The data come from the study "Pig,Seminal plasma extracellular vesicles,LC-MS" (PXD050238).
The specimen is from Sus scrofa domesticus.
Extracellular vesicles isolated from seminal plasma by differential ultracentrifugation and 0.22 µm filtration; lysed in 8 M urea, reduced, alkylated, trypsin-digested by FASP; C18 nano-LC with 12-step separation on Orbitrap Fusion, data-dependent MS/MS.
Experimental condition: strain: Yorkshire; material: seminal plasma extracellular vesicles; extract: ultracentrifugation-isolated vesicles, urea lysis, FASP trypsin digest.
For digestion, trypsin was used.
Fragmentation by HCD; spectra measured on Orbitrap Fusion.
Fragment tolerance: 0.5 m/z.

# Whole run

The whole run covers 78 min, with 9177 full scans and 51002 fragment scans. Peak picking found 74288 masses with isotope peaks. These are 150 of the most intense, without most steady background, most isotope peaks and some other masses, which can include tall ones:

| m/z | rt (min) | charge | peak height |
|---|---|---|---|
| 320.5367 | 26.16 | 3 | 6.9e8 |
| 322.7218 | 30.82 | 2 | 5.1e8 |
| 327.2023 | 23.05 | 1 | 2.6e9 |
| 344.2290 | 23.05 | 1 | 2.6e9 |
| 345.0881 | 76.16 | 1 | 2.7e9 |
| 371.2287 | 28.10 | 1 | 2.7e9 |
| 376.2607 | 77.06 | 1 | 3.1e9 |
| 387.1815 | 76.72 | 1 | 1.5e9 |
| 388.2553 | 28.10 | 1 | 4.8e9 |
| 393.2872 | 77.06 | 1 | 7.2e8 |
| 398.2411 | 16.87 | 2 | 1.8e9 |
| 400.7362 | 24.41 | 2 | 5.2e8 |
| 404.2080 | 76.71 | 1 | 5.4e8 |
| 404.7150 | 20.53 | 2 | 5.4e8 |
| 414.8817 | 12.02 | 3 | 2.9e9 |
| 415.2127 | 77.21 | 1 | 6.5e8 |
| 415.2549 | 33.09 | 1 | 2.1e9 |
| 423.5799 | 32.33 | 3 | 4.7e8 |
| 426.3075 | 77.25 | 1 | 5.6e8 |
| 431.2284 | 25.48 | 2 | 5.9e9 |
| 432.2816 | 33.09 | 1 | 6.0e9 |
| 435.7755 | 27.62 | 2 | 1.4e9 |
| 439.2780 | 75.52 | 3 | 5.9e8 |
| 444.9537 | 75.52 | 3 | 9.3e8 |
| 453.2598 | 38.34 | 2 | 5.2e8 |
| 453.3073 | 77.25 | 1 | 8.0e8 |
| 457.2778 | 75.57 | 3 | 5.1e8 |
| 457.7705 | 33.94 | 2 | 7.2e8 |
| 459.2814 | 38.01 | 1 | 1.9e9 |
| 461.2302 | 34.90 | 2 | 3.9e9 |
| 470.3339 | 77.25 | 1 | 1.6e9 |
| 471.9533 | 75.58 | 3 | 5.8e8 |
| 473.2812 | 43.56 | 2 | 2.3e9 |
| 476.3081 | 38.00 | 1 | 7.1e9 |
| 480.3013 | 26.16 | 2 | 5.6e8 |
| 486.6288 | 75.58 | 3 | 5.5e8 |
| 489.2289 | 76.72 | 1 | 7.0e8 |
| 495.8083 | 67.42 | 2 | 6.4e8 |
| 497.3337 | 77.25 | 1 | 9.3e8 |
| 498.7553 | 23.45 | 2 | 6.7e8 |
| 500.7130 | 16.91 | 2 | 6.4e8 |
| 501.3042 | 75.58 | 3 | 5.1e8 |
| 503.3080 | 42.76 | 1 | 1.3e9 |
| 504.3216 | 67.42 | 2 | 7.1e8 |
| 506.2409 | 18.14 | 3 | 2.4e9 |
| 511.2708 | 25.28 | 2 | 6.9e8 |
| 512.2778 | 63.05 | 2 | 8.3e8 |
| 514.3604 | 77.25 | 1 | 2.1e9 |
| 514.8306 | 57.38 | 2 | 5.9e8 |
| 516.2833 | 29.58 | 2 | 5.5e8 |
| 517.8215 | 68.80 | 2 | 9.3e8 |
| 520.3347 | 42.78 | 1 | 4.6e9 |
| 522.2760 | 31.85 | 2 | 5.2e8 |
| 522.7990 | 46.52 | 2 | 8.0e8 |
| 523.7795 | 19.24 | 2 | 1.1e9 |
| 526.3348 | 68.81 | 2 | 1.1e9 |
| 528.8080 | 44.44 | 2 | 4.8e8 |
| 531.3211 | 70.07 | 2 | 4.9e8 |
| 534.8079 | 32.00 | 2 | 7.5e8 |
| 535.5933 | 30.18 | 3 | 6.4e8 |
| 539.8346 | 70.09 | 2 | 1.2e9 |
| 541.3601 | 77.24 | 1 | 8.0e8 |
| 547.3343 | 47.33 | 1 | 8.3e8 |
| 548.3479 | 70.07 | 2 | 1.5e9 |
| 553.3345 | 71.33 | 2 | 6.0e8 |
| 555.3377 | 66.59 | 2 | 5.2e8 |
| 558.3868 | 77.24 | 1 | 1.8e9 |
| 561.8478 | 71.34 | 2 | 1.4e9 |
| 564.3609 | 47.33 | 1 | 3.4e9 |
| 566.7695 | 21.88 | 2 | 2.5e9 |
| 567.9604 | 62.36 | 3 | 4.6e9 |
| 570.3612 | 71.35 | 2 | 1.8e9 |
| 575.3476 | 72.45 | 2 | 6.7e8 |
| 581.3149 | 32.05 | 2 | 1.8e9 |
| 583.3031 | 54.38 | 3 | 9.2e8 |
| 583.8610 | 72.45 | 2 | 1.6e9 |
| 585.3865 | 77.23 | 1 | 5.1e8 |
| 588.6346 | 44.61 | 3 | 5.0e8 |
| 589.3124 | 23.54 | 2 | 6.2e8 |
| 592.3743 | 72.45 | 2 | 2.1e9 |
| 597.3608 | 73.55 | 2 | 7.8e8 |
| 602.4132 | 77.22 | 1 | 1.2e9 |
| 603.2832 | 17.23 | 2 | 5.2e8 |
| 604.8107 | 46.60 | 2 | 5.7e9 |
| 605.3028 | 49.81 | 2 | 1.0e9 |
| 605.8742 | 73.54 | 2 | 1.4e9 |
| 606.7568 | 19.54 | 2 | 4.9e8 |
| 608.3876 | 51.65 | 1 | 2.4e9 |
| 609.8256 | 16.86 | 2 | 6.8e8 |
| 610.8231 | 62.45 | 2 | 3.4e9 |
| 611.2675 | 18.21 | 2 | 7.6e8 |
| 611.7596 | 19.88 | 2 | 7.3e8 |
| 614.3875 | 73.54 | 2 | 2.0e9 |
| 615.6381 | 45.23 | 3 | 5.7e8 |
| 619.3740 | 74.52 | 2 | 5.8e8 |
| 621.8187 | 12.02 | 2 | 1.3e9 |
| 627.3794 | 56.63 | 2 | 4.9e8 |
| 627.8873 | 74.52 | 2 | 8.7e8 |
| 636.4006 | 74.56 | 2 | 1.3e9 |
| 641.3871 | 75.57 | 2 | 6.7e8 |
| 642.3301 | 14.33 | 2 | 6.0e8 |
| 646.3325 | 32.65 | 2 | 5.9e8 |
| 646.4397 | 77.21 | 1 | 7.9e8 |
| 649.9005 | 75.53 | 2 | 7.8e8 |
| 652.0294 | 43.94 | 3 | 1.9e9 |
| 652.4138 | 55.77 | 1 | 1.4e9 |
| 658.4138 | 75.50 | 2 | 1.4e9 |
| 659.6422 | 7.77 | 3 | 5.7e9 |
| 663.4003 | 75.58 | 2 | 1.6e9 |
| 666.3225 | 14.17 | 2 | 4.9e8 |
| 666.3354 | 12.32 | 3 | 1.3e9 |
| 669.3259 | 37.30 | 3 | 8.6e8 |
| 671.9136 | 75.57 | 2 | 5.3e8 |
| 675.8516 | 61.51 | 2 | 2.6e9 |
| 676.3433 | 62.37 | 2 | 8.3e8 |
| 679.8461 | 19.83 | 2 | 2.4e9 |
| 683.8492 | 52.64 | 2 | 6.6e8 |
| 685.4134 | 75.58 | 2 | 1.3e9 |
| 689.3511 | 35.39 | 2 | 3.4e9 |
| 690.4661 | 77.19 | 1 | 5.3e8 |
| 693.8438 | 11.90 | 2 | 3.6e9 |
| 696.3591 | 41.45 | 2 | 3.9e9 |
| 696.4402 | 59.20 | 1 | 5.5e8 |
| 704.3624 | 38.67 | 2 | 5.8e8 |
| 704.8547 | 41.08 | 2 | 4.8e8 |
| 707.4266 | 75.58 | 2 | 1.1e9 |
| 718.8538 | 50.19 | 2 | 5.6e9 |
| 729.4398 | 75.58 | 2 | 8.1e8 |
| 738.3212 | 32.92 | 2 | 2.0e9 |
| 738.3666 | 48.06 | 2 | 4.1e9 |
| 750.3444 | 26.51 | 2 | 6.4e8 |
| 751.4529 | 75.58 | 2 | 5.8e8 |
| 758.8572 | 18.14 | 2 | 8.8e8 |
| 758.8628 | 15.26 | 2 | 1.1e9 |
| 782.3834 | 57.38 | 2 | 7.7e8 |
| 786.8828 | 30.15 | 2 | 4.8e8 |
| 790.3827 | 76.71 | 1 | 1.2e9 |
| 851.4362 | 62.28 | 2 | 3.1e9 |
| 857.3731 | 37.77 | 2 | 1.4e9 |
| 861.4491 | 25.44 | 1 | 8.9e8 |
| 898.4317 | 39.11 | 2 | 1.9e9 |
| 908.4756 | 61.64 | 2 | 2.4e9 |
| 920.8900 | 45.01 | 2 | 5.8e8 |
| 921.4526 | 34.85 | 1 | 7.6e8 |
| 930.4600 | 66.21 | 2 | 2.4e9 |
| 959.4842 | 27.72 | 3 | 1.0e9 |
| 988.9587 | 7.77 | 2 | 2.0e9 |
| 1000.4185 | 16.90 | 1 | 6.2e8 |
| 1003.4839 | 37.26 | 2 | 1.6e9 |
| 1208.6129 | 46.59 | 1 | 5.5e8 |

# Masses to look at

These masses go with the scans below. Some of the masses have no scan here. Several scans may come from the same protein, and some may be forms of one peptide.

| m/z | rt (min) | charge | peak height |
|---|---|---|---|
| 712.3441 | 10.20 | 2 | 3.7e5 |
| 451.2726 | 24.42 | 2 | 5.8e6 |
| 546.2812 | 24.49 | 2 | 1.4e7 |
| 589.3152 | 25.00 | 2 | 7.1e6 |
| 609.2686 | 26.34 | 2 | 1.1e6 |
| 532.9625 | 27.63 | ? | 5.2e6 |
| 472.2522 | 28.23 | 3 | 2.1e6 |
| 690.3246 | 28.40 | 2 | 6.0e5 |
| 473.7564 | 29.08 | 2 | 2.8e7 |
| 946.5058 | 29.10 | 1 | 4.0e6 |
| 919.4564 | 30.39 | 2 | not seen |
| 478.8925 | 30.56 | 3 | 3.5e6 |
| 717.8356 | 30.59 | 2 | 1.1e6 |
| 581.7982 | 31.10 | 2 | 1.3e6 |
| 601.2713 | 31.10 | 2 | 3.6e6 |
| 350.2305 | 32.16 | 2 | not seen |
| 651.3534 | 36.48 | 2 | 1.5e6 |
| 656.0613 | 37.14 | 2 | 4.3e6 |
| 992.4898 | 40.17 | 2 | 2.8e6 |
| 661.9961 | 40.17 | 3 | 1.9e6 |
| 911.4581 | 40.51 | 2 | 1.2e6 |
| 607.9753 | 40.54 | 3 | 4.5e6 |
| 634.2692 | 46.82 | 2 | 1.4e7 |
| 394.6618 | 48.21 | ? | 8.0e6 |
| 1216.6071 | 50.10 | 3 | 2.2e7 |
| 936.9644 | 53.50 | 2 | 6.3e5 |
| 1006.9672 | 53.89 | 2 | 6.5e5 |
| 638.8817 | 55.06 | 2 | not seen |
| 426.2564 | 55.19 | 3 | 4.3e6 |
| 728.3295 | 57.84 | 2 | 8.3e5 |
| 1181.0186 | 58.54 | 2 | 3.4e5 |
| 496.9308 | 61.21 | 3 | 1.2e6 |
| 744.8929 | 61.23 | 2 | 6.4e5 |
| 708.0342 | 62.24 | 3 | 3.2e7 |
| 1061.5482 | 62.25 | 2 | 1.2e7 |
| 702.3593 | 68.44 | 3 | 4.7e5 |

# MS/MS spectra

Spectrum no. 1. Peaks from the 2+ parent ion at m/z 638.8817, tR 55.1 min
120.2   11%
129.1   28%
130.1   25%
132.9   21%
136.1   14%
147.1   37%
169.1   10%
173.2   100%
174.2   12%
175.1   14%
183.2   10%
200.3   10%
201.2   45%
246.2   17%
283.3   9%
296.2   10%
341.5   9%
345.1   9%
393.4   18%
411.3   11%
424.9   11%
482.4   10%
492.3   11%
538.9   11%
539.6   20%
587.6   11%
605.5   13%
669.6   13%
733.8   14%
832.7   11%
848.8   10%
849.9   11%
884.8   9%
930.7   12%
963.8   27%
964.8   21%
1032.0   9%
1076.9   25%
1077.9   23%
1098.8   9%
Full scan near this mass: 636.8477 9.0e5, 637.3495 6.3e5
Marked peaks: 147.1 y1, 246.2 y2, 393.4 y3, 492.3 y4, 605.5 y5, 733.8 y6, 848.8 y7, 424.9 y7(2+), 963.8 y8, 482.4 y8(2+), 1076.9 y9, 538.9 y9(2+), 201.2 b2, 884.8 b8, 129.1 y1-H2O, 183.2 b2-H2O, 296.2 b3-H2O, 411.3 b4-H2O, 173.2 a2, 120.2 F immonium, 964.8 y8 13C
Plausible peptides:
  SLLDDKLVFVK - very high

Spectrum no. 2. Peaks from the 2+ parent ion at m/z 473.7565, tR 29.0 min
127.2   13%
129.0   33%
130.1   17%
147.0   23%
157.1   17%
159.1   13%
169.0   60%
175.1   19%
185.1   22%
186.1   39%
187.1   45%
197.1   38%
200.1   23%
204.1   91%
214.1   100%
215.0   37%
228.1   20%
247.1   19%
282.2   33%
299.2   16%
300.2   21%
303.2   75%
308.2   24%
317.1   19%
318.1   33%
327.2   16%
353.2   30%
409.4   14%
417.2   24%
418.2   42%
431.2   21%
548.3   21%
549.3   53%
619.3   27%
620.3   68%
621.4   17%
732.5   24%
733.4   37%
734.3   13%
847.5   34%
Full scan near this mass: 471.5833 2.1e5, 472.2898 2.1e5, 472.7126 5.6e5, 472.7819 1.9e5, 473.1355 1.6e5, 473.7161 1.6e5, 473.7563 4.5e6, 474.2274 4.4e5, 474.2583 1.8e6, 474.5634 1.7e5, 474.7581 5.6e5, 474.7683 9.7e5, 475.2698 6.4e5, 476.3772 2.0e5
Marked peaks: 147.0 y1, 204.1 y2, 303.2 y3, 418.2 y4, 549.3 y5, 620.3 y6, 733.4 y7, 847.5 y8, 214.1 b2, 327.2 b3, 129.0 y1-H2O, 197.1 b2-NH3, 186.1 a2, 299.2 a3, 621.4 y6 13C, 734.3 y7 13C
Plausible peptides:
  VNLAMN(+0.98)VGK - very high

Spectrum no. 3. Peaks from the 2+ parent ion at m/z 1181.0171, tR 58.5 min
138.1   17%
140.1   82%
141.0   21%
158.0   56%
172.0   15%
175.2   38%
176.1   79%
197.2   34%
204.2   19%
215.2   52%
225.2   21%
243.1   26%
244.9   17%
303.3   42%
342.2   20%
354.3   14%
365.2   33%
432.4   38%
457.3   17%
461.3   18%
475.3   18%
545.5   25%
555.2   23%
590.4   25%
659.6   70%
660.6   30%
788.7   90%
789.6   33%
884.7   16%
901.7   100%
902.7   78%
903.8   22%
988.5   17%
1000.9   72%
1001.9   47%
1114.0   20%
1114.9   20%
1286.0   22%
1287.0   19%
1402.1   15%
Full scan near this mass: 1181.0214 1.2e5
Marked peaks: 175.2 y1, 303.3 y2, 432.4 y3, 545.5 y4, 659.6 y5, 788.7 y6, 901.7 y7, 1000.9 y8, 1114.0 y9, 1286.0 y11, 243.1 b2, 884.7 y7-NH3, 225.2 b2-H2O, 354.3 b3-H2O, 215.2 a2, 660.6 y5 13C, 789.6 y6 13C, 1001.9 y8 13C, 1287.0 y11 13C
Plausible peptides:
  ELEDDDDEDGDIVLENLEQR - very high

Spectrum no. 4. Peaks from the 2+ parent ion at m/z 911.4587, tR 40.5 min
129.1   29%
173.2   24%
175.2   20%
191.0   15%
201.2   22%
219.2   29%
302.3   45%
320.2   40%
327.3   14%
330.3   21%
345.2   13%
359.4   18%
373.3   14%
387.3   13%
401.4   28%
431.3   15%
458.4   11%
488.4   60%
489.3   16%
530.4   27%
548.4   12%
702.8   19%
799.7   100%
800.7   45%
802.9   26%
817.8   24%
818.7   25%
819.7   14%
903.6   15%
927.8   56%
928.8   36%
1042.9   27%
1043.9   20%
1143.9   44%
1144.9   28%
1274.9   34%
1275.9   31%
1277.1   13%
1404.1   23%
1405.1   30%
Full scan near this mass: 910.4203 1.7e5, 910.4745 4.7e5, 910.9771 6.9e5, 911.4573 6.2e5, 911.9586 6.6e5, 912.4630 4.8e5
Marked peaks: 175.2 y1, 359.4 y3, 488.4 y4, 799.7 y7, 927.8 y8, 1042.9 y9, 1143.9 y10, 1274.9 y11, 1404.1 y12, 802.9 y14(2+), 219.2 b2, 320.2 b3, 548.4 b5, 201.2 b2-H2O, 302.3 b3-H2O, 401.4 b4-H2O, 530.4 b5-H2O, 702.8 y12(2+) or y6, 489.3 y4 13C, 800.7 y7 13C, 928.8 y8 13C, 1043.9 y9 13C, 1144.9 y10 13C, 1275.9 y11 13C
Plausible peptides:
  FATVEMTDKPVDEALR - very high

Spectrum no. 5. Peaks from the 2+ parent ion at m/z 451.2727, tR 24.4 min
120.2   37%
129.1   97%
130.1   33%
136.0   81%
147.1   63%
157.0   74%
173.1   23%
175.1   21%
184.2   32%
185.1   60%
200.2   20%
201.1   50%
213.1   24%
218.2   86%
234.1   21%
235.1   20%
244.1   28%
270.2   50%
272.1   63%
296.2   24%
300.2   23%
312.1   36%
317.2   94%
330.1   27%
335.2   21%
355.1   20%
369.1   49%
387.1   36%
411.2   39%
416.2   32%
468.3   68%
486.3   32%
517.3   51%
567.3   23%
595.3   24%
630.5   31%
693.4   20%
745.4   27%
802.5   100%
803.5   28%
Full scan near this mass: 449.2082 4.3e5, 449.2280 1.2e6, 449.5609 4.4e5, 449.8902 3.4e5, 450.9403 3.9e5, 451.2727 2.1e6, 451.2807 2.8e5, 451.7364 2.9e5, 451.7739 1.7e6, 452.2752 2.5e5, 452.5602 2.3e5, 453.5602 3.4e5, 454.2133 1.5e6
Marked peaks: 147.1 y1, 218.2 y2, 317.2 y3, 416.2 y4, 517.3 y5, 630.5 y6, 745.4 y7, 802.5 y8, 157.0 b2, 272.1 b3, 486.3 b5, 200.2 y2-H2O, 300.2 y3-NH3, 468.3 b5-H2O, 567.3 b6-H2O, 129.1 a2, 244.1 a3, 803.5 y8 13C
Plausible peptides:
  VGN(+0.98)LTVVAK - very high

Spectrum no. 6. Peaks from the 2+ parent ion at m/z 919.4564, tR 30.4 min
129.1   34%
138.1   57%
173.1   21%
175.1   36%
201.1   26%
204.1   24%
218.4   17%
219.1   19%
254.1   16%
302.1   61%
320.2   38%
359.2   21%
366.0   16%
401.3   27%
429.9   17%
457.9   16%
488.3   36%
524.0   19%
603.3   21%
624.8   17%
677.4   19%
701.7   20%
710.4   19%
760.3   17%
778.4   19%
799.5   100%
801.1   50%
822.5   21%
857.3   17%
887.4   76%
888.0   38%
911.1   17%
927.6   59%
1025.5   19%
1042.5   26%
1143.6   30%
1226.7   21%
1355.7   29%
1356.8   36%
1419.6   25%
Compared with scan 4, this peptide measures about 16.00 Da heavier. The peaks in common include scan 4's b3, y1, y3, y4, y7, y8, y9 and y10.
Marked peaks: 175.1 y1, 359.2 y3, 488.3 y4, 603.3 y5, 799.5 y7, 927.6 y8, 1042.5 y9, 1143.6 y10, 1419.6 y12, 710.4 y12(2+), 760.3 y13(2+), 219.1 b2, 320.2 b3, 1025.5 y9-NH3, 201.1 b2-H2O, 302.1 b3-H2O, 401.3 b4-H2O, 677.4 b6-H2O, 778.4 b7-H2O
Plausible peptides:
  FATVEM(+15.99)TDKPVDEALR - very high

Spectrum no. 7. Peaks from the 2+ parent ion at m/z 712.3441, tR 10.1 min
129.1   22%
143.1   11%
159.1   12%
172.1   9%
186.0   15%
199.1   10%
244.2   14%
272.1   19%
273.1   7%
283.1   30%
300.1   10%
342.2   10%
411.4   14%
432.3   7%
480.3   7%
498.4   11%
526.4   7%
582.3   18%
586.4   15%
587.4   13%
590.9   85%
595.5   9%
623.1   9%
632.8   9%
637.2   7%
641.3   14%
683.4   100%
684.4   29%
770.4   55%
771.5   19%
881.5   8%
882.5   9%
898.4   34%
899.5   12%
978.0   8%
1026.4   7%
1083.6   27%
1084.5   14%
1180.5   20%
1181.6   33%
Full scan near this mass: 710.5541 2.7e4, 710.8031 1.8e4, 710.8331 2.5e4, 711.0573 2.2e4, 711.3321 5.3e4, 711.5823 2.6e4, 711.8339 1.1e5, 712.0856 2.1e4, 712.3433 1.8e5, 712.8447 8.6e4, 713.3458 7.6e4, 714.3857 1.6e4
Marked peaks: 272.1 y2, 432.3 y3, 586.4 y5, 683.4 y6, 770.4 y7, 898.4 y8, 1026.4 y9, 1083.6 y10, 1180.5 y11, 590.9 y11(2+), 641.3 y12(2+), 143.1 b2, 244.2 b3, 526.4 b6, 881.5 y8-NH3, 637.2 b7-NH3, 498.4 a6, 684.4 y6 13C, 771.5 y7 13C, 899.5 y8 13C, 1084.5 y10 13C
Plausible peptides:
  AATPGQQSPPGC(+57.02)PR - very high

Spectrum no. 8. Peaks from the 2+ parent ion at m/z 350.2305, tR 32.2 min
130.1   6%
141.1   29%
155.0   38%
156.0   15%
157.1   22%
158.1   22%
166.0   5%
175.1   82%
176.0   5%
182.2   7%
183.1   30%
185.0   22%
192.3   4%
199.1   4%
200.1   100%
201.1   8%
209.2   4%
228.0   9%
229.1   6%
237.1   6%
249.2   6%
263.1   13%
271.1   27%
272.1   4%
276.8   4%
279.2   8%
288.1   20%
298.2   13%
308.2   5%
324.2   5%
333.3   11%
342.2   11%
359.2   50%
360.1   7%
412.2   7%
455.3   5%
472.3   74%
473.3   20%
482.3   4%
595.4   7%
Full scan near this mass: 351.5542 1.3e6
Marked peaks: 175.1 y1, 288.1 y2, 359.2 y3, 472.3 y4, 157.1 b2, 228.0 b3, 412.2 b5, 271.1 y2-NH3, 342.2 y3-NH3, 455.3 y4-NH3, 200.1 a3, 360.1 y3 13C, 473.3 y4 13C
Plausible peptides:
  GVALALR - high

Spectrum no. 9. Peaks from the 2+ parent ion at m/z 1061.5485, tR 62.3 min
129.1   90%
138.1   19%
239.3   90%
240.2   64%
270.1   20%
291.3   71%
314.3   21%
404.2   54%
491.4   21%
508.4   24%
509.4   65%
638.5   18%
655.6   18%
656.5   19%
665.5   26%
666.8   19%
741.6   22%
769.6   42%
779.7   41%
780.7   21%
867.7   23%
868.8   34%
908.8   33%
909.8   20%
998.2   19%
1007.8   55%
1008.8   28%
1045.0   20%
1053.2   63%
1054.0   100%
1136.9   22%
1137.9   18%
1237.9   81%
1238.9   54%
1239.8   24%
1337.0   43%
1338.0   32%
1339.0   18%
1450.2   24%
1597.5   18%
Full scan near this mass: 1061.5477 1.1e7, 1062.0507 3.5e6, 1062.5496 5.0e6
Marked peaks: 291.3 y3, 404.2 y4, 665.5 y7, 779.7 y8, 908.8 y9, 1007.8 y10, 1136.9 y11, 1237.9 y12, 1337.0 y13, 1450.2 y14, 314.3 b3, 239.3 b2-H2O, 508.4 b5-H2O, 509.4 b5-NH3, 655.6 b6-H2O, 656.5 b6-NH3, 769.6 b7-NH3, 867.7 b8-H2O, 868.8 b8-NH3, 780.7 y8 13C, 909.8 y9 13C, 1008.8 y10 13C, 1137.9 y11 13C, 1238.9 y12 13C, 1338.0 y13 13C
Plausible peptides:
  QKGPDFLVTEVENGGFLGSK - very high

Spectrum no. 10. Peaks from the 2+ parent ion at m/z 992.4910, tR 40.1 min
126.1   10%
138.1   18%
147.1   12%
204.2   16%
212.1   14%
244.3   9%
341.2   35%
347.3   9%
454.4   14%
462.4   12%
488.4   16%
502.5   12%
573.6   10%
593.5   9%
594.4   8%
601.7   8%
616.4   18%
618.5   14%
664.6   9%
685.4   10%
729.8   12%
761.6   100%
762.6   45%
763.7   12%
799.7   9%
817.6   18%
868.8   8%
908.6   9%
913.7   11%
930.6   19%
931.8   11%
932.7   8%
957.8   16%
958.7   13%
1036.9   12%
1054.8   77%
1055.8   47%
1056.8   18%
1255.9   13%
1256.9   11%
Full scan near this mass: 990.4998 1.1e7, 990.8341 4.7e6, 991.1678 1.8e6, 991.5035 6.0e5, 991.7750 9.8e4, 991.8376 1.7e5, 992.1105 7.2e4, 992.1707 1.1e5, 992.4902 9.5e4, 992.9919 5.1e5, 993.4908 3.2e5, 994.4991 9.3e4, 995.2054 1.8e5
Marked peaks: 147.1 y1, 347.3 y3, 462.4 y4, 664.6 y6, 761.6 y7, 957.8 y9, 1054.8 y10, 1255.9 y12, 454.4 b4, 601.7 b5, 729.8 b6, 930.6 b8, 799.7 b7-NH3, 913.7 b8-NH3, 573.6 a5, 762.6 y7 13C, 931.8 b8 13C, 1055.8 y10 13C, 1256.9 y12 13C
Plausible peptides:
  IPNEFQSNPPVPSDDSIK - very high

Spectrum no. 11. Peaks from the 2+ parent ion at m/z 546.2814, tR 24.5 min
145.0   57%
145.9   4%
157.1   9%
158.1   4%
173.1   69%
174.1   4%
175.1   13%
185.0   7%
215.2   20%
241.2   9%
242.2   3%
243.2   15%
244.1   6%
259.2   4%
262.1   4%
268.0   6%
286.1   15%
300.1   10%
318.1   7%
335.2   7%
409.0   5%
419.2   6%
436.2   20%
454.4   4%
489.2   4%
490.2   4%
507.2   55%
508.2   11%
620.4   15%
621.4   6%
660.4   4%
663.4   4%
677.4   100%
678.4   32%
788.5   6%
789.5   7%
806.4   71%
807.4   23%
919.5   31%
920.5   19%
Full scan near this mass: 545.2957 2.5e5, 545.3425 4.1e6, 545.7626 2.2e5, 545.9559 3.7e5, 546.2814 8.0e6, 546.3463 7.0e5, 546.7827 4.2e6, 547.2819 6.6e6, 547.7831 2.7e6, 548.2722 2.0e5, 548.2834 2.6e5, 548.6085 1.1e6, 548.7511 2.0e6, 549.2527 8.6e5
Marked peaks: 175.1 y1, 335.2 y2, 436.2 y3, 507.2 y4, 620.4 y5, 677.4 y6, 806.4 y7, 919.5 y8, 173.1 b2, 286.1 b3, 157.1 y1-H2O, 318.1 y2-NH3, 419.2 y3-NH3, 489.2 y4-H2O, 660.4 y6-NH3, 788.5 y7-H2O, 789.5 y7-NH3, 454.4 b5-H2O, 145.0 a2, 508.2 y4 13C, 621.4 y5 13C, 678.4 y6 13C, 807.4 y7 13C, 920.5 y8 13C
Plausible peptides:
  TALEGIATC(+57.02)R - very high

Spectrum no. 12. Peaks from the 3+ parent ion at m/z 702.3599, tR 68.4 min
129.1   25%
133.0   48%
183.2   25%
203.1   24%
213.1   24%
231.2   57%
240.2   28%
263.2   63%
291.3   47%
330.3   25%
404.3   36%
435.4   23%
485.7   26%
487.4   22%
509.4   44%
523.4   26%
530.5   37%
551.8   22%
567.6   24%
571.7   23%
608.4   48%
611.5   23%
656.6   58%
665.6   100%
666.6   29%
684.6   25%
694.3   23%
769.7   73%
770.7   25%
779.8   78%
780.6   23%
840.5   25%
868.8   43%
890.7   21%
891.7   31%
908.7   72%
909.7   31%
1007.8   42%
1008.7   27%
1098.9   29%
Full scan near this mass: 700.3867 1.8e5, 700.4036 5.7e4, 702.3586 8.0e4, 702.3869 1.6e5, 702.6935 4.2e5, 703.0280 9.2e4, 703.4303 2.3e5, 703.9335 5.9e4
Relative to scan 9, the neutral mass is about 17.02 Da lighter. The peaks in common include scan 9's y3, y4, y7, y8, y9 and y10.
Marked peaks: 291.3 y3, 404.3 y4, 551.8 y5, 608.4 y6, 665.6 y7, 779.8 y8, 908.7 y9, 1007.8 y10, 240.2 b2, 509.4 b5, 656.6 b6, 769.7 b7, 868.8 b8, 485.7 b9(2+), 1098.9 b10, 890.7 y9-H2O, 666.6 y7 13C, 770.7 b7 13C, 780.6 y8 13C, 909.7 y9 13C, 1008.7 y10 13C
Plausible peptides:
  (-17.03)-QKGPDFLVTEVENGGFLGSK - very high

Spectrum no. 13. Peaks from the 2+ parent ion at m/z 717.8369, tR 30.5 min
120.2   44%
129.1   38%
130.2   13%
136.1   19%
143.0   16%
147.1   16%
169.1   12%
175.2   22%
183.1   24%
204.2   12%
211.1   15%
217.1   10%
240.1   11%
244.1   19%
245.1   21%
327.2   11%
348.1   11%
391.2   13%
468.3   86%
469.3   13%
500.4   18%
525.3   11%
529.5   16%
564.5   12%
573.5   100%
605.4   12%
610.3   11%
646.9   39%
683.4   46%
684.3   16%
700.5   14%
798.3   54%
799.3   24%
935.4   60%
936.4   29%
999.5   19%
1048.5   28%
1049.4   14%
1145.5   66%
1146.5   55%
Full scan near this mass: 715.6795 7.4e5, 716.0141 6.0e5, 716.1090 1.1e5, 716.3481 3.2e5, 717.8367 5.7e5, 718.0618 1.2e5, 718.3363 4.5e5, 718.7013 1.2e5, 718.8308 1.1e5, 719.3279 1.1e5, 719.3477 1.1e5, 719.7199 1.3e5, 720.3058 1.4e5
Marked peaks: 175.2 y1, 683.4 y5, 798.3 y6, 935.4 y7, 468.3 y7(2+), 1048.5 y8, 1145.5 y9, 573.5 y9(2+), 646.9 y10(2+), 143.0 b2, 500.4 b5, 244.1 y2-H2O, 245.1 y2-NH3, 564.5 y9-H2O(2+), 120.2 F immonium, 684.3 y5 13C, 799.3 y6 13C, 936.4 y7 13C, 1049.4 y8 13C, 1146.5 y9 13C
Plausible peptides:
  AAFPLHDC(+57.02)NFSR - very high

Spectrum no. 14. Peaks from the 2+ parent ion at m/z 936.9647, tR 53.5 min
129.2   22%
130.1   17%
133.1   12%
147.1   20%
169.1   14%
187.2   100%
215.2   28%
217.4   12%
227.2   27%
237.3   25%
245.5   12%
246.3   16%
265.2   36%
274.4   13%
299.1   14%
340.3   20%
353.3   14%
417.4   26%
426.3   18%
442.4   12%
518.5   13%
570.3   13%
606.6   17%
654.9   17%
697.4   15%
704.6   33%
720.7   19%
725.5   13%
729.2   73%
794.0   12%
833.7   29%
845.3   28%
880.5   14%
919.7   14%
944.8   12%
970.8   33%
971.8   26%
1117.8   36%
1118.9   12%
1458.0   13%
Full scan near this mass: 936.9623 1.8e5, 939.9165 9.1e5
Marked peaks: 147.1 y1, 246.3 y2, 518.5 y5, 704.6 y6, 833.7 y7, 970.8 y8, 1117.8 y9, 215.2 b2, 129.2 y1-H2O, 187.2 a2, 274.4 a3, 417.4 b4 or y4, 729.2 y12(2+) or b12(2+), 1118.9 y9 13C
Plausible peptides:
  TLSDPELFHEWTGNVK - very high

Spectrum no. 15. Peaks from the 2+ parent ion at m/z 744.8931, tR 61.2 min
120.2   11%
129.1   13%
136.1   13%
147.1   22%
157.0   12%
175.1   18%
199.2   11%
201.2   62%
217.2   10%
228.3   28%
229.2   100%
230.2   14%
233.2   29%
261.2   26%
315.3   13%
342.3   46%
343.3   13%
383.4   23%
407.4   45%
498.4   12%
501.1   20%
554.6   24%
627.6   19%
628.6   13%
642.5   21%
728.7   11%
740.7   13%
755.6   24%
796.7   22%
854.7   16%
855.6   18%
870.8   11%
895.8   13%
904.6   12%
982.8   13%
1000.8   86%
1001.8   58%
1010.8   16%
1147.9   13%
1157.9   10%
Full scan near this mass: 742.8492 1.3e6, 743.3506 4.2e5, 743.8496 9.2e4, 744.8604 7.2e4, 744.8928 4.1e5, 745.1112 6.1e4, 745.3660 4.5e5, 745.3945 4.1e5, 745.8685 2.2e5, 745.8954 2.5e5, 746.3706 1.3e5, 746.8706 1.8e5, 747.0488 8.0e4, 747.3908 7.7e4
Marked peaks: 147.1 y1, 383.4 y3, 498.4 y4, 627.6 y5, 740.7 y6, 1000.8 y8, 501.1 y8(2+), 1147.9 y9, 229.2 b2, 342.3 b3, 228.3 y2-H2O, 982.8 y8-H2O, 201.2 a2, 120.2 F immonium, 136.1 Y immonium, 1001.8 y8 13C
Plausible peptides:
  DILFPYIEDHVK - very high

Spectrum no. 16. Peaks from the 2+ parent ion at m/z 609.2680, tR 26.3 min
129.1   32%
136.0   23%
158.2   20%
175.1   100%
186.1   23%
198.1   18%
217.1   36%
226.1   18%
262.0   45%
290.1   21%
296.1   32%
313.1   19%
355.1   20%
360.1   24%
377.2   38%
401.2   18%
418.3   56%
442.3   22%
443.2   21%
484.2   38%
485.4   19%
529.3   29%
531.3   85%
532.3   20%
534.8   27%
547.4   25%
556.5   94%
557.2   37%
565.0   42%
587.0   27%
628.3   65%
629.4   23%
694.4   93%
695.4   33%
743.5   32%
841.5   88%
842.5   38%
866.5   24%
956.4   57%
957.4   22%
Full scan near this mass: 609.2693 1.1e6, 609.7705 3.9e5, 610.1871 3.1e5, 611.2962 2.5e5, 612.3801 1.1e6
Marked peaks: 175.1 y1, 290.1 y2, 418.3 y3, 531.3 y4, 694.4 y5, 841.5 y6, 956.4 y7, 262.0 b2, 377.2 b3, 158.2 y1-NH3, 401.2 y3-NH3, 360.1 b3-NH3, 136.0 Y immonium, 532.3 y4 13C, 695.4 y5 13C, 842.5 y6 13C, 957.4 y7 13C
Plausible peptides:
  M(+15.99)NDFYIQDR - very high

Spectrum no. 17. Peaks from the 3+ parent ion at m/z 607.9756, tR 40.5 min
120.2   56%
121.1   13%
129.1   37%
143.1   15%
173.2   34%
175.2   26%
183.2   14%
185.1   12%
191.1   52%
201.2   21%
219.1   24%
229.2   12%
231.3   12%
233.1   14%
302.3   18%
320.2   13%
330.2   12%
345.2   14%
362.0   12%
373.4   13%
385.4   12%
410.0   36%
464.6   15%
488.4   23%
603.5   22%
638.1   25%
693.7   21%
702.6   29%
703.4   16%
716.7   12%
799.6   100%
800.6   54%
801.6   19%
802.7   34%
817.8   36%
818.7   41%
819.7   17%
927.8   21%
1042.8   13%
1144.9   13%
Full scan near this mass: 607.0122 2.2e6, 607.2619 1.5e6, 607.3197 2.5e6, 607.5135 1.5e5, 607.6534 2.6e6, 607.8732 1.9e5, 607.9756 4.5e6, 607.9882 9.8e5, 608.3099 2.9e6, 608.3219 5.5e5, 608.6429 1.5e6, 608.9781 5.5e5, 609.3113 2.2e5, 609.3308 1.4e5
The same neutral mass as scan 4, at another charge and at about the same time. Recurring here: scan 4's b2, b3, y1, y4, y7, y8, y9 and y14(2+).
Marked peaks: 175.2 y1, 488.4 y4, 603.5 y5, 702.6 y6, 799.6 y7, 927.8 y8, 464.6 y8(2+), 1042.8 y9, 638.1 y11(2+), 802.7 y14(2+), 219.1 b2, 320.2 b3, 693.7 y12-H2O(2+), 201.2 b2-H2O, 191.1 a2, 302.3 b3-H2O or y5(2+), 120.2 F immonium, 703.4 y6 13C, 800.6 y7 13C
Plausible peptides:
  FATVEMTDKPVDEALR - very high

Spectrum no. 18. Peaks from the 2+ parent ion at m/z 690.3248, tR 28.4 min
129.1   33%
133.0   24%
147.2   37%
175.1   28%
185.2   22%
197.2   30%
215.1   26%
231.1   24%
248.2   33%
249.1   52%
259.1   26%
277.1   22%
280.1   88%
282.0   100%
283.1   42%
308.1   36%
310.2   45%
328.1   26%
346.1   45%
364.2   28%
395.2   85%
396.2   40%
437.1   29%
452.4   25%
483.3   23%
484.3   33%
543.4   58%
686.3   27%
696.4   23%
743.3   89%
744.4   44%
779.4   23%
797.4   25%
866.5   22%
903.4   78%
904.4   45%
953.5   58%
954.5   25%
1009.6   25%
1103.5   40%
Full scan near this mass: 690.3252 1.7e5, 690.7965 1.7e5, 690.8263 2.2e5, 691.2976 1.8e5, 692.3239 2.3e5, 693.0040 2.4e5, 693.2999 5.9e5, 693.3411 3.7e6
Marked peaks: 175.1 y1, 686.3 y6, 743.3 y7, 903.4 y8, 452.4 y8(2+), 1103.5 y10, 277.1 b2, 364.2 b3, 259.1 b2-H2O, 346.1 b3-H2O, 249.1 a2, 744.4 y7 13C, 904.4 y8 13C
Plausible peptides:
  EFSLC(+57.02)GPQQGTR - very high

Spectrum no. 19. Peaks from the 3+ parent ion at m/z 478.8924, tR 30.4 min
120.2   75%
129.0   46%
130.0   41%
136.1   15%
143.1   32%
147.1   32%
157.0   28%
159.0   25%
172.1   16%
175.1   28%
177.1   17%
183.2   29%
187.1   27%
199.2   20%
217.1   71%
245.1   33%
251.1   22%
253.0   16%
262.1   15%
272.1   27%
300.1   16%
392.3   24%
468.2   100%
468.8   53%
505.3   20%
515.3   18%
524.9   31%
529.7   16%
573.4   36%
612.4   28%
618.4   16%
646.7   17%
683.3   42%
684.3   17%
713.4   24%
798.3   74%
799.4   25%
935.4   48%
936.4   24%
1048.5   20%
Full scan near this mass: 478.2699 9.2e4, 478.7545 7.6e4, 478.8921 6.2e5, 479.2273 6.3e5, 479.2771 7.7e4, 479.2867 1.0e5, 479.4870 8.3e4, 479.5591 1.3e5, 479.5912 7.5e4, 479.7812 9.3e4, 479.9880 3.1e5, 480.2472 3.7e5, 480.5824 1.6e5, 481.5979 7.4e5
The same neutral mass as scan 13, at another charge and at about the same time. Recurring here: that scan's y1, y5, y6, y7, y7(2+), y8, y9(2+) and y10(2+).
Marked peaks: 175.1 y1, 683.3 y5, 798.3 y6, 935.4 y7, 468.2 y7(2+), 1048.5 y8, 524.9 y8(2+), 573.4 y9(2+), 646.7 y10(2+), 143.1 b2, 157.0 y1-H2O, 245.1 y2-NH3, 392.3 y3-NH3, 272.1 b3-H2O, 120.2 F immonium, 684.3 y5 13C, 799.4 y6 13C, 936.4 y7 13C
Plausible peptides:
  AAFPLHDC(+57.02)NFSR - very high

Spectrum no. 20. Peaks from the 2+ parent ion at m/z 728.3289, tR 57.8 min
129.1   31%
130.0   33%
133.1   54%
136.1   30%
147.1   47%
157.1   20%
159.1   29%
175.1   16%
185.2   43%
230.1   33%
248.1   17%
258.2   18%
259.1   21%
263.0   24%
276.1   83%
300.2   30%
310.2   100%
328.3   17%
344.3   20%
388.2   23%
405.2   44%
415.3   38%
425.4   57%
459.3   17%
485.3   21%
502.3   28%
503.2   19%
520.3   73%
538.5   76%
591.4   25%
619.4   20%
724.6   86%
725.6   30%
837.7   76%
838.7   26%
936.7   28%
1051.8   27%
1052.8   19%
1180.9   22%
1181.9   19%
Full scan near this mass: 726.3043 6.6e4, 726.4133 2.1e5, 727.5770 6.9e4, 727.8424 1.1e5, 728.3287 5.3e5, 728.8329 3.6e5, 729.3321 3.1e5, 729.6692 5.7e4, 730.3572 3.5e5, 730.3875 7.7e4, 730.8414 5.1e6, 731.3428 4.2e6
Marked peaks: 147.1 y1, 310.2 y2, 425.4 y3, 538.5 y4, 724.6 y5, 837.7 y6, 936.7 y7, 1051.8 y8, 1180.9 y9, 276.1 b2, 405.2 b3, 520.3 b4, 619.4 b5, 258.2 b2-H2O, 388.2 b3-NH3, 502.3 b4-H2O, 133.1 a1, 248.1 a2, 136.1 Y immonium, 159.1 W immonium, 725.6 y5 13C, 838.7 y6 13C, 1052.8 y8 13C, 1181.9 y9 13C
Plausible peptides:
  C(+57.02)DEN(+0.98)VLWLDYK - very high

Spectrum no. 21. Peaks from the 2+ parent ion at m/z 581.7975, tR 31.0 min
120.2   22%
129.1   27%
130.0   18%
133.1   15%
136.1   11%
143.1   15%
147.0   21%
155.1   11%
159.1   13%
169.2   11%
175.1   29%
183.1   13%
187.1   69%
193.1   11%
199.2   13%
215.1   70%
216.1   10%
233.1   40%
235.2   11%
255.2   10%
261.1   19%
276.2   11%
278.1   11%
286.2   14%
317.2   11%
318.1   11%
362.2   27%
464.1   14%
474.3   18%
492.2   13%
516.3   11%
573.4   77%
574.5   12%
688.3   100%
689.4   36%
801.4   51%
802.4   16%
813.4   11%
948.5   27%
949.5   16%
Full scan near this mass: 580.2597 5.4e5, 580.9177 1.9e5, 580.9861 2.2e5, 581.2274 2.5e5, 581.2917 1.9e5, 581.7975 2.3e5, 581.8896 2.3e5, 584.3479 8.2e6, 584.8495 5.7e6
Marked peaks: 175.1 y1, 516.3 y5, 573.4 y6, 688.3 y7, 801.4 y8, 948.5 y9, 215.1 b2, 362.2 b3, 286.2 y2-NH3, 187.1 a2, 120.2 F immonium, 574.5 y6 13C, 689.4 y7 13C, 802.4 y8 13C, 949.5 y9 13C
Plausible peptides:
  DVFIDGGGVQR - very high

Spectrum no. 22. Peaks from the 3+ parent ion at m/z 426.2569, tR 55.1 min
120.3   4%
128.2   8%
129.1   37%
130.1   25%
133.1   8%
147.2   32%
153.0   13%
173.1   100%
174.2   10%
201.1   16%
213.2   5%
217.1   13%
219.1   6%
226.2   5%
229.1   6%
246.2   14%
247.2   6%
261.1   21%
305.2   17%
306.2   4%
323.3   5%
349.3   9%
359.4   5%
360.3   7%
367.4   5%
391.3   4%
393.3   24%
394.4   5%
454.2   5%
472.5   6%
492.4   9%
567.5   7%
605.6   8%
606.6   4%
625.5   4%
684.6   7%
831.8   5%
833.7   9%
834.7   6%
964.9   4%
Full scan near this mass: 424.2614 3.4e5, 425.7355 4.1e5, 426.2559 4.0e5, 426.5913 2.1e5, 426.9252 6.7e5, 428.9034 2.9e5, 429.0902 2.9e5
Same neutral mass as scan 1, in a different charge state and at about the same time. Shared peaks include scan 1's b2, y1, y2, y3, y4 and y5.
Marked peaks: 147.2 y1, 246.2 y2, 393.3 y3, 492.4 y4, 605.6 y5, 367.4 y6(2+), 201.1 b2, 129.1 y1-H2O, 173.1 a2, 120.3 F immonium, 394.4 y3 13C, 606.6 y5 13C
Plausible peptides:
  SLLDDKLVFVK - very high

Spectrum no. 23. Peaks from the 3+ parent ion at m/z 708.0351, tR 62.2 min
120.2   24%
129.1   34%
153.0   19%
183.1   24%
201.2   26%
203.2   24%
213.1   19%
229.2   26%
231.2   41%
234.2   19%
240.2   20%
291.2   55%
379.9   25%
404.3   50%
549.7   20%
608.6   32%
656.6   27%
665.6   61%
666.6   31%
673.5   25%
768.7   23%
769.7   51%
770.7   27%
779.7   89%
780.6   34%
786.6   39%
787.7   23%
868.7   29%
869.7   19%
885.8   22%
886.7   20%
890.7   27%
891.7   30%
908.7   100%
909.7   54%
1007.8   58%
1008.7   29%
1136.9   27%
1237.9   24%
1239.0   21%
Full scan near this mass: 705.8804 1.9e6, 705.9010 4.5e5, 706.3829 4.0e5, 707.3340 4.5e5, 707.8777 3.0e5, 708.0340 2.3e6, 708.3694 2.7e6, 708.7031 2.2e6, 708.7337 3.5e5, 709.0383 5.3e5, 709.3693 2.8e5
Same neutral mass as scan 9, at another charge and at about the same time. Recurring here: that scan's y3, y4, y7, y8, y9, y10, y11 and y12.
Marked peaks: 234.2 y2, 291.2 y3, 404.3 y4, 608.6 y6, 665.6 y7, 779.7 y8, 908.7 y9, 1007.8 y10, 1136.9 y11, 1237.9 y12, 673.5 b6, 885.8 b8, 890.7 y9-H2O, 240.2 b2-NH3, 656.6 b6-NH3, 768.7 b7-H2O, 769.7 b7-NH3, 868.7 b8-NH3, 549.7 b10-H2O(2+), 129.1 b2(2+) or y1-H2O, 786.6 b7 or b15(2+), 120.2 F immonium, 666.6 y7 13C, 770.7 b7-NH3 13C, 780.6 y8 13C, 869.7 b8-NH3 13C, 909.7 y9 13C, 1008.7 y10 13C, 1239.0 y12 13C
Plausible peptides:
  QKGPDFLVTEVENGGFLGSK - very high

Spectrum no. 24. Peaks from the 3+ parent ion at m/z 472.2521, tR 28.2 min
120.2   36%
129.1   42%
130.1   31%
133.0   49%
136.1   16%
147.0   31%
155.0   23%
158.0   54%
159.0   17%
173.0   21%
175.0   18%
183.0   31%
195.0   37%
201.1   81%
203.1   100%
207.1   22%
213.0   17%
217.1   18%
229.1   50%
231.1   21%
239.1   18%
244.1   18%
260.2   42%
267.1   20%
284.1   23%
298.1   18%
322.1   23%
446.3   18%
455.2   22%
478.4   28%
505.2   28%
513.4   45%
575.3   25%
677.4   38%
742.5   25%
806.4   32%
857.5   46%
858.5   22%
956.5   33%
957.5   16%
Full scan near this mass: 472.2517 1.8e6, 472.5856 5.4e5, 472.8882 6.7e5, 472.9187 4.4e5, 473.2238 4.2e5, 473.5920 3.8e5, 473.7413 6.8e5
Marked peaks: 147.0 y1, 244.1 y2, 513.4 y4, 742.5 y6, 857.5 y7, 956.5 y8, 231.1 b2, 129.1 y1-H2O, 203.1 a2, 858.5 y7 13C, 957.5 y8 13C
Plausible peptides:
  MVEVVDNN(+0.98)LRPK - moderate
  MVEVVDN(+0.98)NLRPK - very low
These differ only in where the modification sits.

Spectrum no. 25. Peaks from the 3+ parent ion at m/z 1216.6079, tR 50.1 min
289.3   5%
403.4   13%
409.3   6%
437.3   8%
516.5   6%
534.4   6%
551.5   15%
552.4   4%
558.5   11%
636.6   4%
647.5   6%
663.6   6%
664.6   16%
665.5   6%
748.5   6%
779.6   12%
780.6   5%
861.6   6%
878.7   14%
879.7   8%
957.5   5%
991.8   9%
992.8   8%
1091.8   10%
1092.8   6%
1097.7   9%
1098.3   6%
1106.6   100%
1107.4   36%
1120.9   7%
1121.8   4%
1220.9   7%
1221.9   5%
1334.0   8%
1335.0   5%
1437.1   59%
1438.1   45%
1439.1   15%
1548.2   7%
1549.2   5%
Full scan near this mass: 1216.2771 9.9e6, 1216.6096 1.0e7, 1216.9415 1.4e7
Marked peaks: 437.3 b4, 551.5 b5, 664.6 b6, 779.6 b7, 878.7 b8, 1120.9 b10, 534.4 b5-NH3, 647.5 b6-NH3, 861.6 b8-NH3, 636.6 a6, 991.8 b9 or y9, 552.4 b5 13C, 665.5 b6 13C, 879.7 b8 13C, 1121.8 b10 13C
Plausible peptides:
  LGEHNIDVLEGNEQFINAAKIITHPNFNGNTLD - high

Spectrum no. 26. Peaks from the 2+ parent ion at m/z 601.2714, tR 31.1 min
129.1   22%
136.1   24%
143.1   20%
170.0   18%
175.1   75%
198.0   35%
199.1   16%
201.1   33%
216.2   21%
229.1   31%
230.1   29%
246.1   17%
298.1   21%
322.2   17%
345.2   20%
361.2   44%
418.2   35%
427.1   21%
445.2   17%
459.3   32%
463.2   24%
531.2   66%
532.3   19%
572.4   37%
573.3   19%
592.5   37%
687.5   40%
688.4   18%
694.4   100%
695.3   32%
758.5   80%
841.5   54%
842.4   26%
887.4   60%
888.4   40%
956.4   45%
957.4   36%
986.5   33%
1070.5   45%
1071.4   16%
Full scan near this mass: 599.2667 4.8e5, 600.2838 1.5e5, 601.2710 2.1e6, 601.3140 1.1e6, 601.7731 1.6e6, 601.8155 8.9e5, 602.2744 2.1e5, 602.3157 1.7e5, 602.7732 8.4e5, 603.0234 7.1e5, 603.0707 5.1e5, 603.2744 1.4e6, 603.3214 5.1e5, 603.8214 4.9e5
Relative to scan 16, this peptide measures about 15.99 Da lighter. The peaks in common include scan 16's y1, y3, y4, y5, y6 and y7. Shifted by that mass: that scan's b2 to 246.1, b3 to 361.2.
Marked peaks: 175.1 y1, 418.2 y3, 531.2 y4, 694.4 y5, 841.5 y6, 956.4 y7, 1070.5 y8, 246.1 b2, 361.2 b3, 229.1 b2-NH3, 592.5 prec-H2O(2+), 136.1 Y immonium, 532.3 y4 13C, 695.3 y5 13C, 842.4 y6 13C, 1071.4 y8 13C
Plausible peptides:
  MNDFYIQDR - very high

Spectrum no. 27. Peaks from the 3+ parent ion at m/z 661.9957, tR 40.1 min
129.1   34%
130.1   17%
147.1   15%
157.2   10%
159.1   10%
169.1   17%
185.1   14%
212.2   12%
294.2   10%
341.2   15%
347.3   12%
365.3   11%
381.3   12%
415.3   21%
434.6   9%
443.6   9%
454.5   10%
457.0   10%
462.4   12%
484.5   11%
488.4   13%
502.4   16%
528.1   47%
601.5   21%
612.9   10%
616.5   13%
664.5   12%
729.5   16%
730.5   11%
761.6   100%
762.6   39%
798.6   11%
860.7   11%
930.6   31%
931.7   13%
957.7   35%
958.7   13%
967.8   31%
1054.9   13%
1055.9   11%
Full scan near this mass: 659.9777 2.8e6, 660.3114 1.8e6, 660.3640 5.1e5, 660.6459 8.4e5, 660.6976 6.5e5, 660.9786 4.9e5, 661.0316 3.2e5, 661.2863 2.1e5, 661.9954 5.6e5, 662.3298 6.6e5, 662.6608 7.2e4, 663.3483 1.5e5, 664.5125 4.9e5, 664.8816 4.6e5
The same neutral mass as scan 10, in a different charge state and at about the same time. Shared peaks include scan 10's b8, y1, y3, y4, y6, y7, y9 and y10.
Marked peaks: 147.1 y1, 347.3 y3, 462.4 y4, 664.5 y6, 761.6 y7, 381.3 y7(2+), 860.7 y8, 957.7 y9, 1054.9 y10, 528.1 y10(2+), 454.5 b4, 601.5 b5, 729.5 b6, 930.6 b8, 129.1 y1-H2O, 798.6 b7-H2O, 762.6 y7 13C, 931.7 b8 13C, 958.7 y9 13C
Plausible peptides:
  IPNEFQSNPPVPSDDSIK - very high

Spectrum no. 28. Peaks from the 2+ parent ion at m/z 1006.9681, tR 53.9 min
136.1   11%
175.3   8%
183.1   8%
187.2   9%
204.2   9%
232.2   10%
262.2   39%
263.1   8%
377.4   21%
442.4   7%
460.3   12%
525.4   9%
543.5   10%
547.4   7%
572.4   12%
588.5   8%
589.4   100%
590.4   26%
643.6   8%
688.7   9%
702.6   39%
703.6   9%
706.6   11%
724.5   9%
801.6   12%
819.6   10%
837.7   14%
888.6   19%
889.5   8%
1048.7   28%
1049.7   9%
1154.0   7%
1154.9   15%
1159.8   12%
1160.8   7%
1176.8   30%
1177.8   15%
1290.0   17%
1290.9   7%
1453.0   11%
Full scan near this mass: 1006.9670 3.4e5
Marked peaks: 175.3 y1, 262.2 y2, 377.4 y3, 589.4 y5, 702.6 y6, 801.6 y7, 888.6 y8, 1048.7 y9, 1176.8 y10, 1290.0 y11, 1453.0 y12, 232.2 b3, 460.3 b5, 724.5 b7, 837.7 b8, 572.4 y5-NH3, 1159.8 y10-NH3, 442.4 b5-H2O, 543.5 b6-H2O, 706.6 b7-H2O, 819.6 b8-H2O, 204.2 a3, 136.1 Y immonium, 590.4 y5 13C, 703.6 y6 13C, 889.5 y8 13C, 1049.7 y9 13C, 1160.8 y10-NH3 13C, 1177.8 y10 13C, 1290.9 y11 13C
Plausible peptides:
  SGSLDTYIQC(+57.02)SVLPDDSR - very high

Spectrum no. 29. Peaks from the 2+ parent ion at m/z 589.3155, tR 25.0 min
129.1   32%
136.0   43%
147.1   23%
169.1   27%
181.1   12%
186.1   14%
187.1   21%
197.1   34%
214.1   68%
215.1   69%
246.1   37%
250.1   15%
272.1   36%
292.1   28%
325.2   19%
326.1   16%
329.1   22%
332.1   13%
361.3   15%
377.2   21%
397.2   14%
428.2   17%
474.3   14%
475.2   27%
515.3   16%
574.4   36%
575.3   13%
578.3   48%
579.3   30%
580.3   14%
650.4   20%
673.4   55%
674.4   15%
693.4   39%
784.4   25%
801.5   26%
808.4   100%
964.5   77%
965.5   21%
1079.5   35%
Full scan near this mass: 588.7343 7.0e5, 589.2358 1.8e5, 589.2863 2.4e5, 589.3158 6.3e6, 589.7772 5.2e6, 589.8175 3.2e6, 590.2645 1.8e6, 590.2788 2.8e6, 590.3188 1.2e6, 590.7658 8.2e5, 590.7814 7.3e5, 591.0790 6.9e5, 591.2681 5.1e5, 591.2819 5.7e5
Marked peaks: 147.1 y1, 246.1 y2, 361.3 y3, 475.2 y4, 574.4 y5, 673.4 y6, 801.5 y7, 964.5 y8, 214.1 b2, 377.2 b3, 129.1 y1-H2O, 784.4 y7-NH3, 197.1 b2-NH3, 186.1 a2, 136.0 Y immonium, 575.3 y5 13C, 674.4 y6 13C, 965.5 y8 13C
Plausible peptides:
  VNYQVVNN(+0.98)VK - high

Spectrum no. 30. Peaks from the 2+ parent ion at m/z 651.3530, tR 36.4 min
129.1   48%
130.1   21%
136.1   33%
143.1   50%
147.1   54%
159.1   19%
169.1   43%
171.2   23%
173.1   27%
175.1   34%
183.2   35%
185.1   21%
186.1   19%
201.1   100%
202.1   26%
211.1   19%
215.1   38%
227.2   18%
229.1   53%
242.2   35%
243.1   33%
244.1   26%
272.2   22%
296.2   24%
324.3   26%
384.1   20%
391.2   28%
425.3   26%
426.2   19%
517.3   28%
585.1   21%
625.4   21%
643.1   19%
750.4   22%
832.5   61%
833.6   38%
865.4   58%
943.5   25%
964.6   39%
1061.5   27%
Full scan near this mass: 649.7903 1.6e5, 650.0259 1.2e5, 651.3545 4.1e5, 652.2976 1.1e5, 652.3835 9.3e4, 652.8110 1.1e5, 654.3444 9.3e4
Marked peaks: 147.1 y1, 517.3 y5, 832.5 y8, 229.1 b2, 129.1 y1-H2O, 943.5 y9-NH3, 211.1 b2-H2O, 324.3 b3-H2O, 201.1 a2, 833.6 y8 13C
Plausible peptides:
  EVLQSLDAEAVK - high

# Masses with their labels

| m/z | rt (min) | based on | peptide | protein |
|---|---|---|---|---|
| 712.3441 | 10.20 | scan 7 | AATPGQQSPPGC(+57.02)PR | Schlafen like 1 (A0A4X1W6J4) |
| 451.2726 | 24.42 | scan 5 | VGN(+0.98)LTVVAK | GOT1 |
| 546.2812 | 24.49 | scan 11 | TALEGIATC(+57.02)R | HEBP1 |
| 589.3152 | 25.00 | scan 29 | VNYQVVNN(+0.98)VK | Anoctamin (A0A480I4V7) |
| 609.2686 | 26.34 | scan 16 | M(+15.99)NDFYIQDR | Anoctamin (A0A480I4V7) |
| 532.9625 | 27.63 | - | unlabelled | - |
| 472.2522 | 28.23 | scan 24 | MVEVVDNN(+0.98)LRPK (site uncertain) | Anoctamin (A0A480I4V7) |
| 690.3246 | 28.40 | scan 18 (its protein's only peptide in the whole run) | EFSLC(+57.02)GPQQGTR | VLIG-type G domain-containing protein (F1RMQ6) (rests on one peptide) |
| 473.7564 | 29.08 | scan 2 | VNLAMN(+0.98)VGK | PKM |
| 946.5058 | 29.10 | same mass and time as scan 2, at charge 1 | VNLAMN(+0.98)VGK | PKM |
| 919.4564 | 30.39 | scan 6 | FATVEM(+15.99)TDKPVDEALR | HEBP1 |
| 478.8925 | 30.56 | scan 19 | AAFPLHDC(+57.02)NFSR | Anoctamin (A0A480I4V7) |
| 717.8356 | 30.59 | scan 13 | AAFPLHDC(+57.02)NFSR | Anoctamin (A0A480I4V7) |
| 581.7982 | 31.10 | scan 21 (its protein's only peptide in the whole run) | DVFIDGGGVQR | QNG1 (rests on one peptide) |
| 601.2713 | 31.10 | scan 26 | MNDFYIQDR | Anoctamin (A0A480I4V7) |
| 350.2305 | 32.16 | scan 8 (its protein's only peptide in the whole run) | GVALALR | FGFR4 (rests on one peptide) |
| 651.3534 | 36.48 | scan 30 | EVLQSLDAEAVK | A2M |
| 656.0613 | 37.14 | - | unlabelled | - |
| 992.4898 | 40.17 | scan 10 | IPNEFQSNPPVPSDDSIK | HEBP1 |
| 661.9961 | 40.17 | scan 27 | IPNEFQSNPPVPSDDSIK | HEBP1 |
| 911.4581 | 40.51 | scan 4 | FATVEMTDKPVDEALR | HEBP1 |
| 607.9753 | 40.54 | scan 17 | FATVEMTDKPVDEALR | HEBP1 |
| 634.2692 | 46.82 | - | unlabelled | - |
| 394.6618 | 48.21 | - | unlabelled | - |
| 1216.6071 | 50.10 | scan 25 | LGEHNIDVLEGNEQFINAAKIITHPNFNGNTLD | Trypsin (P00761) |
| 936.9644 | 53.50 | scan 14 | TLSDPELFHEWTGNVK | GOT1 |
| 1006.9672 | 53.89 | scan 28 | SGSLDTYIQC(+57.02)SVLPDDSR | SYTL1 |
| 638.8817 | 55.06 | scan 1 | SLLDDKLVFVK | Anoctamin (A0A480I4V7) |
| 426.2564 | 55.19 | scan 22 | SLLDDKLVFVK | Anoctamin (A0A480I4V7) |
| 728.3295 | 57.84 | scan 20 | C(+57.02)DEN(+0.98)VLWLDYK | PKM |
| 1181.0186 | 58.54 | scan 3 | ELEDDDDEDGDIVLENLEQR | Anoctamin (A0A480I4V7) |
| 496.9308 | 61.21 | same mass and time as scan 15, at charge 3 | DILFPYIEDHVK | Enolase-phosphatase 1 (A0A8D0RS86) |
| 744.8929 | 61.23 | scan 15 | DILFPYIEDHVK | Enolase-phosphatase 1 (A0A8D0RS86) |
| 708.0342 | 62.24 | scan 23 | QKGPDFLVTEVENGGFLGSK | PKM |
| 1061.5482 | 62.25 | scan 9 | QKGPDFLVTEVENGGFLGSK | PKM |
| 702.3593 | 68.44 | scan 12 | (-17.03)-QKGPDFLVTEVENGGFLGSK | PKM |

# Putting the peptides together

- Scans 1, 3, 13, 16, 19, 22, 24, 26 and 29: 6 peptides of Anoctamin (A0A480I4V7). These scans cover residues 13-32, 116-126, 192-200, 220-229, 244-255 and 896-907 of its 909 residues.
- Scans 2, 9, 12, 20 and 23: 3 peptides of Pyruvate kinase (PKM, A0A0B8S031). These scans cover residues 152-162, 187-206 and 490-498 of its 531 residues.
- Scans 4, 6, 10, 11, 17 and 27: 3 peptides of Heme-binding protein 1 (HEBP1, Q5ISC6). These scans cover residues 41-56, 104-121 and 153-162 of its 189 residues.
- Scans 5 and 14: 2 peptides of Aspartate aminotransferase, cytoplasmic (GOT1, P00503). These scans cover residues 268-276 and 310-325 of its 413 residues.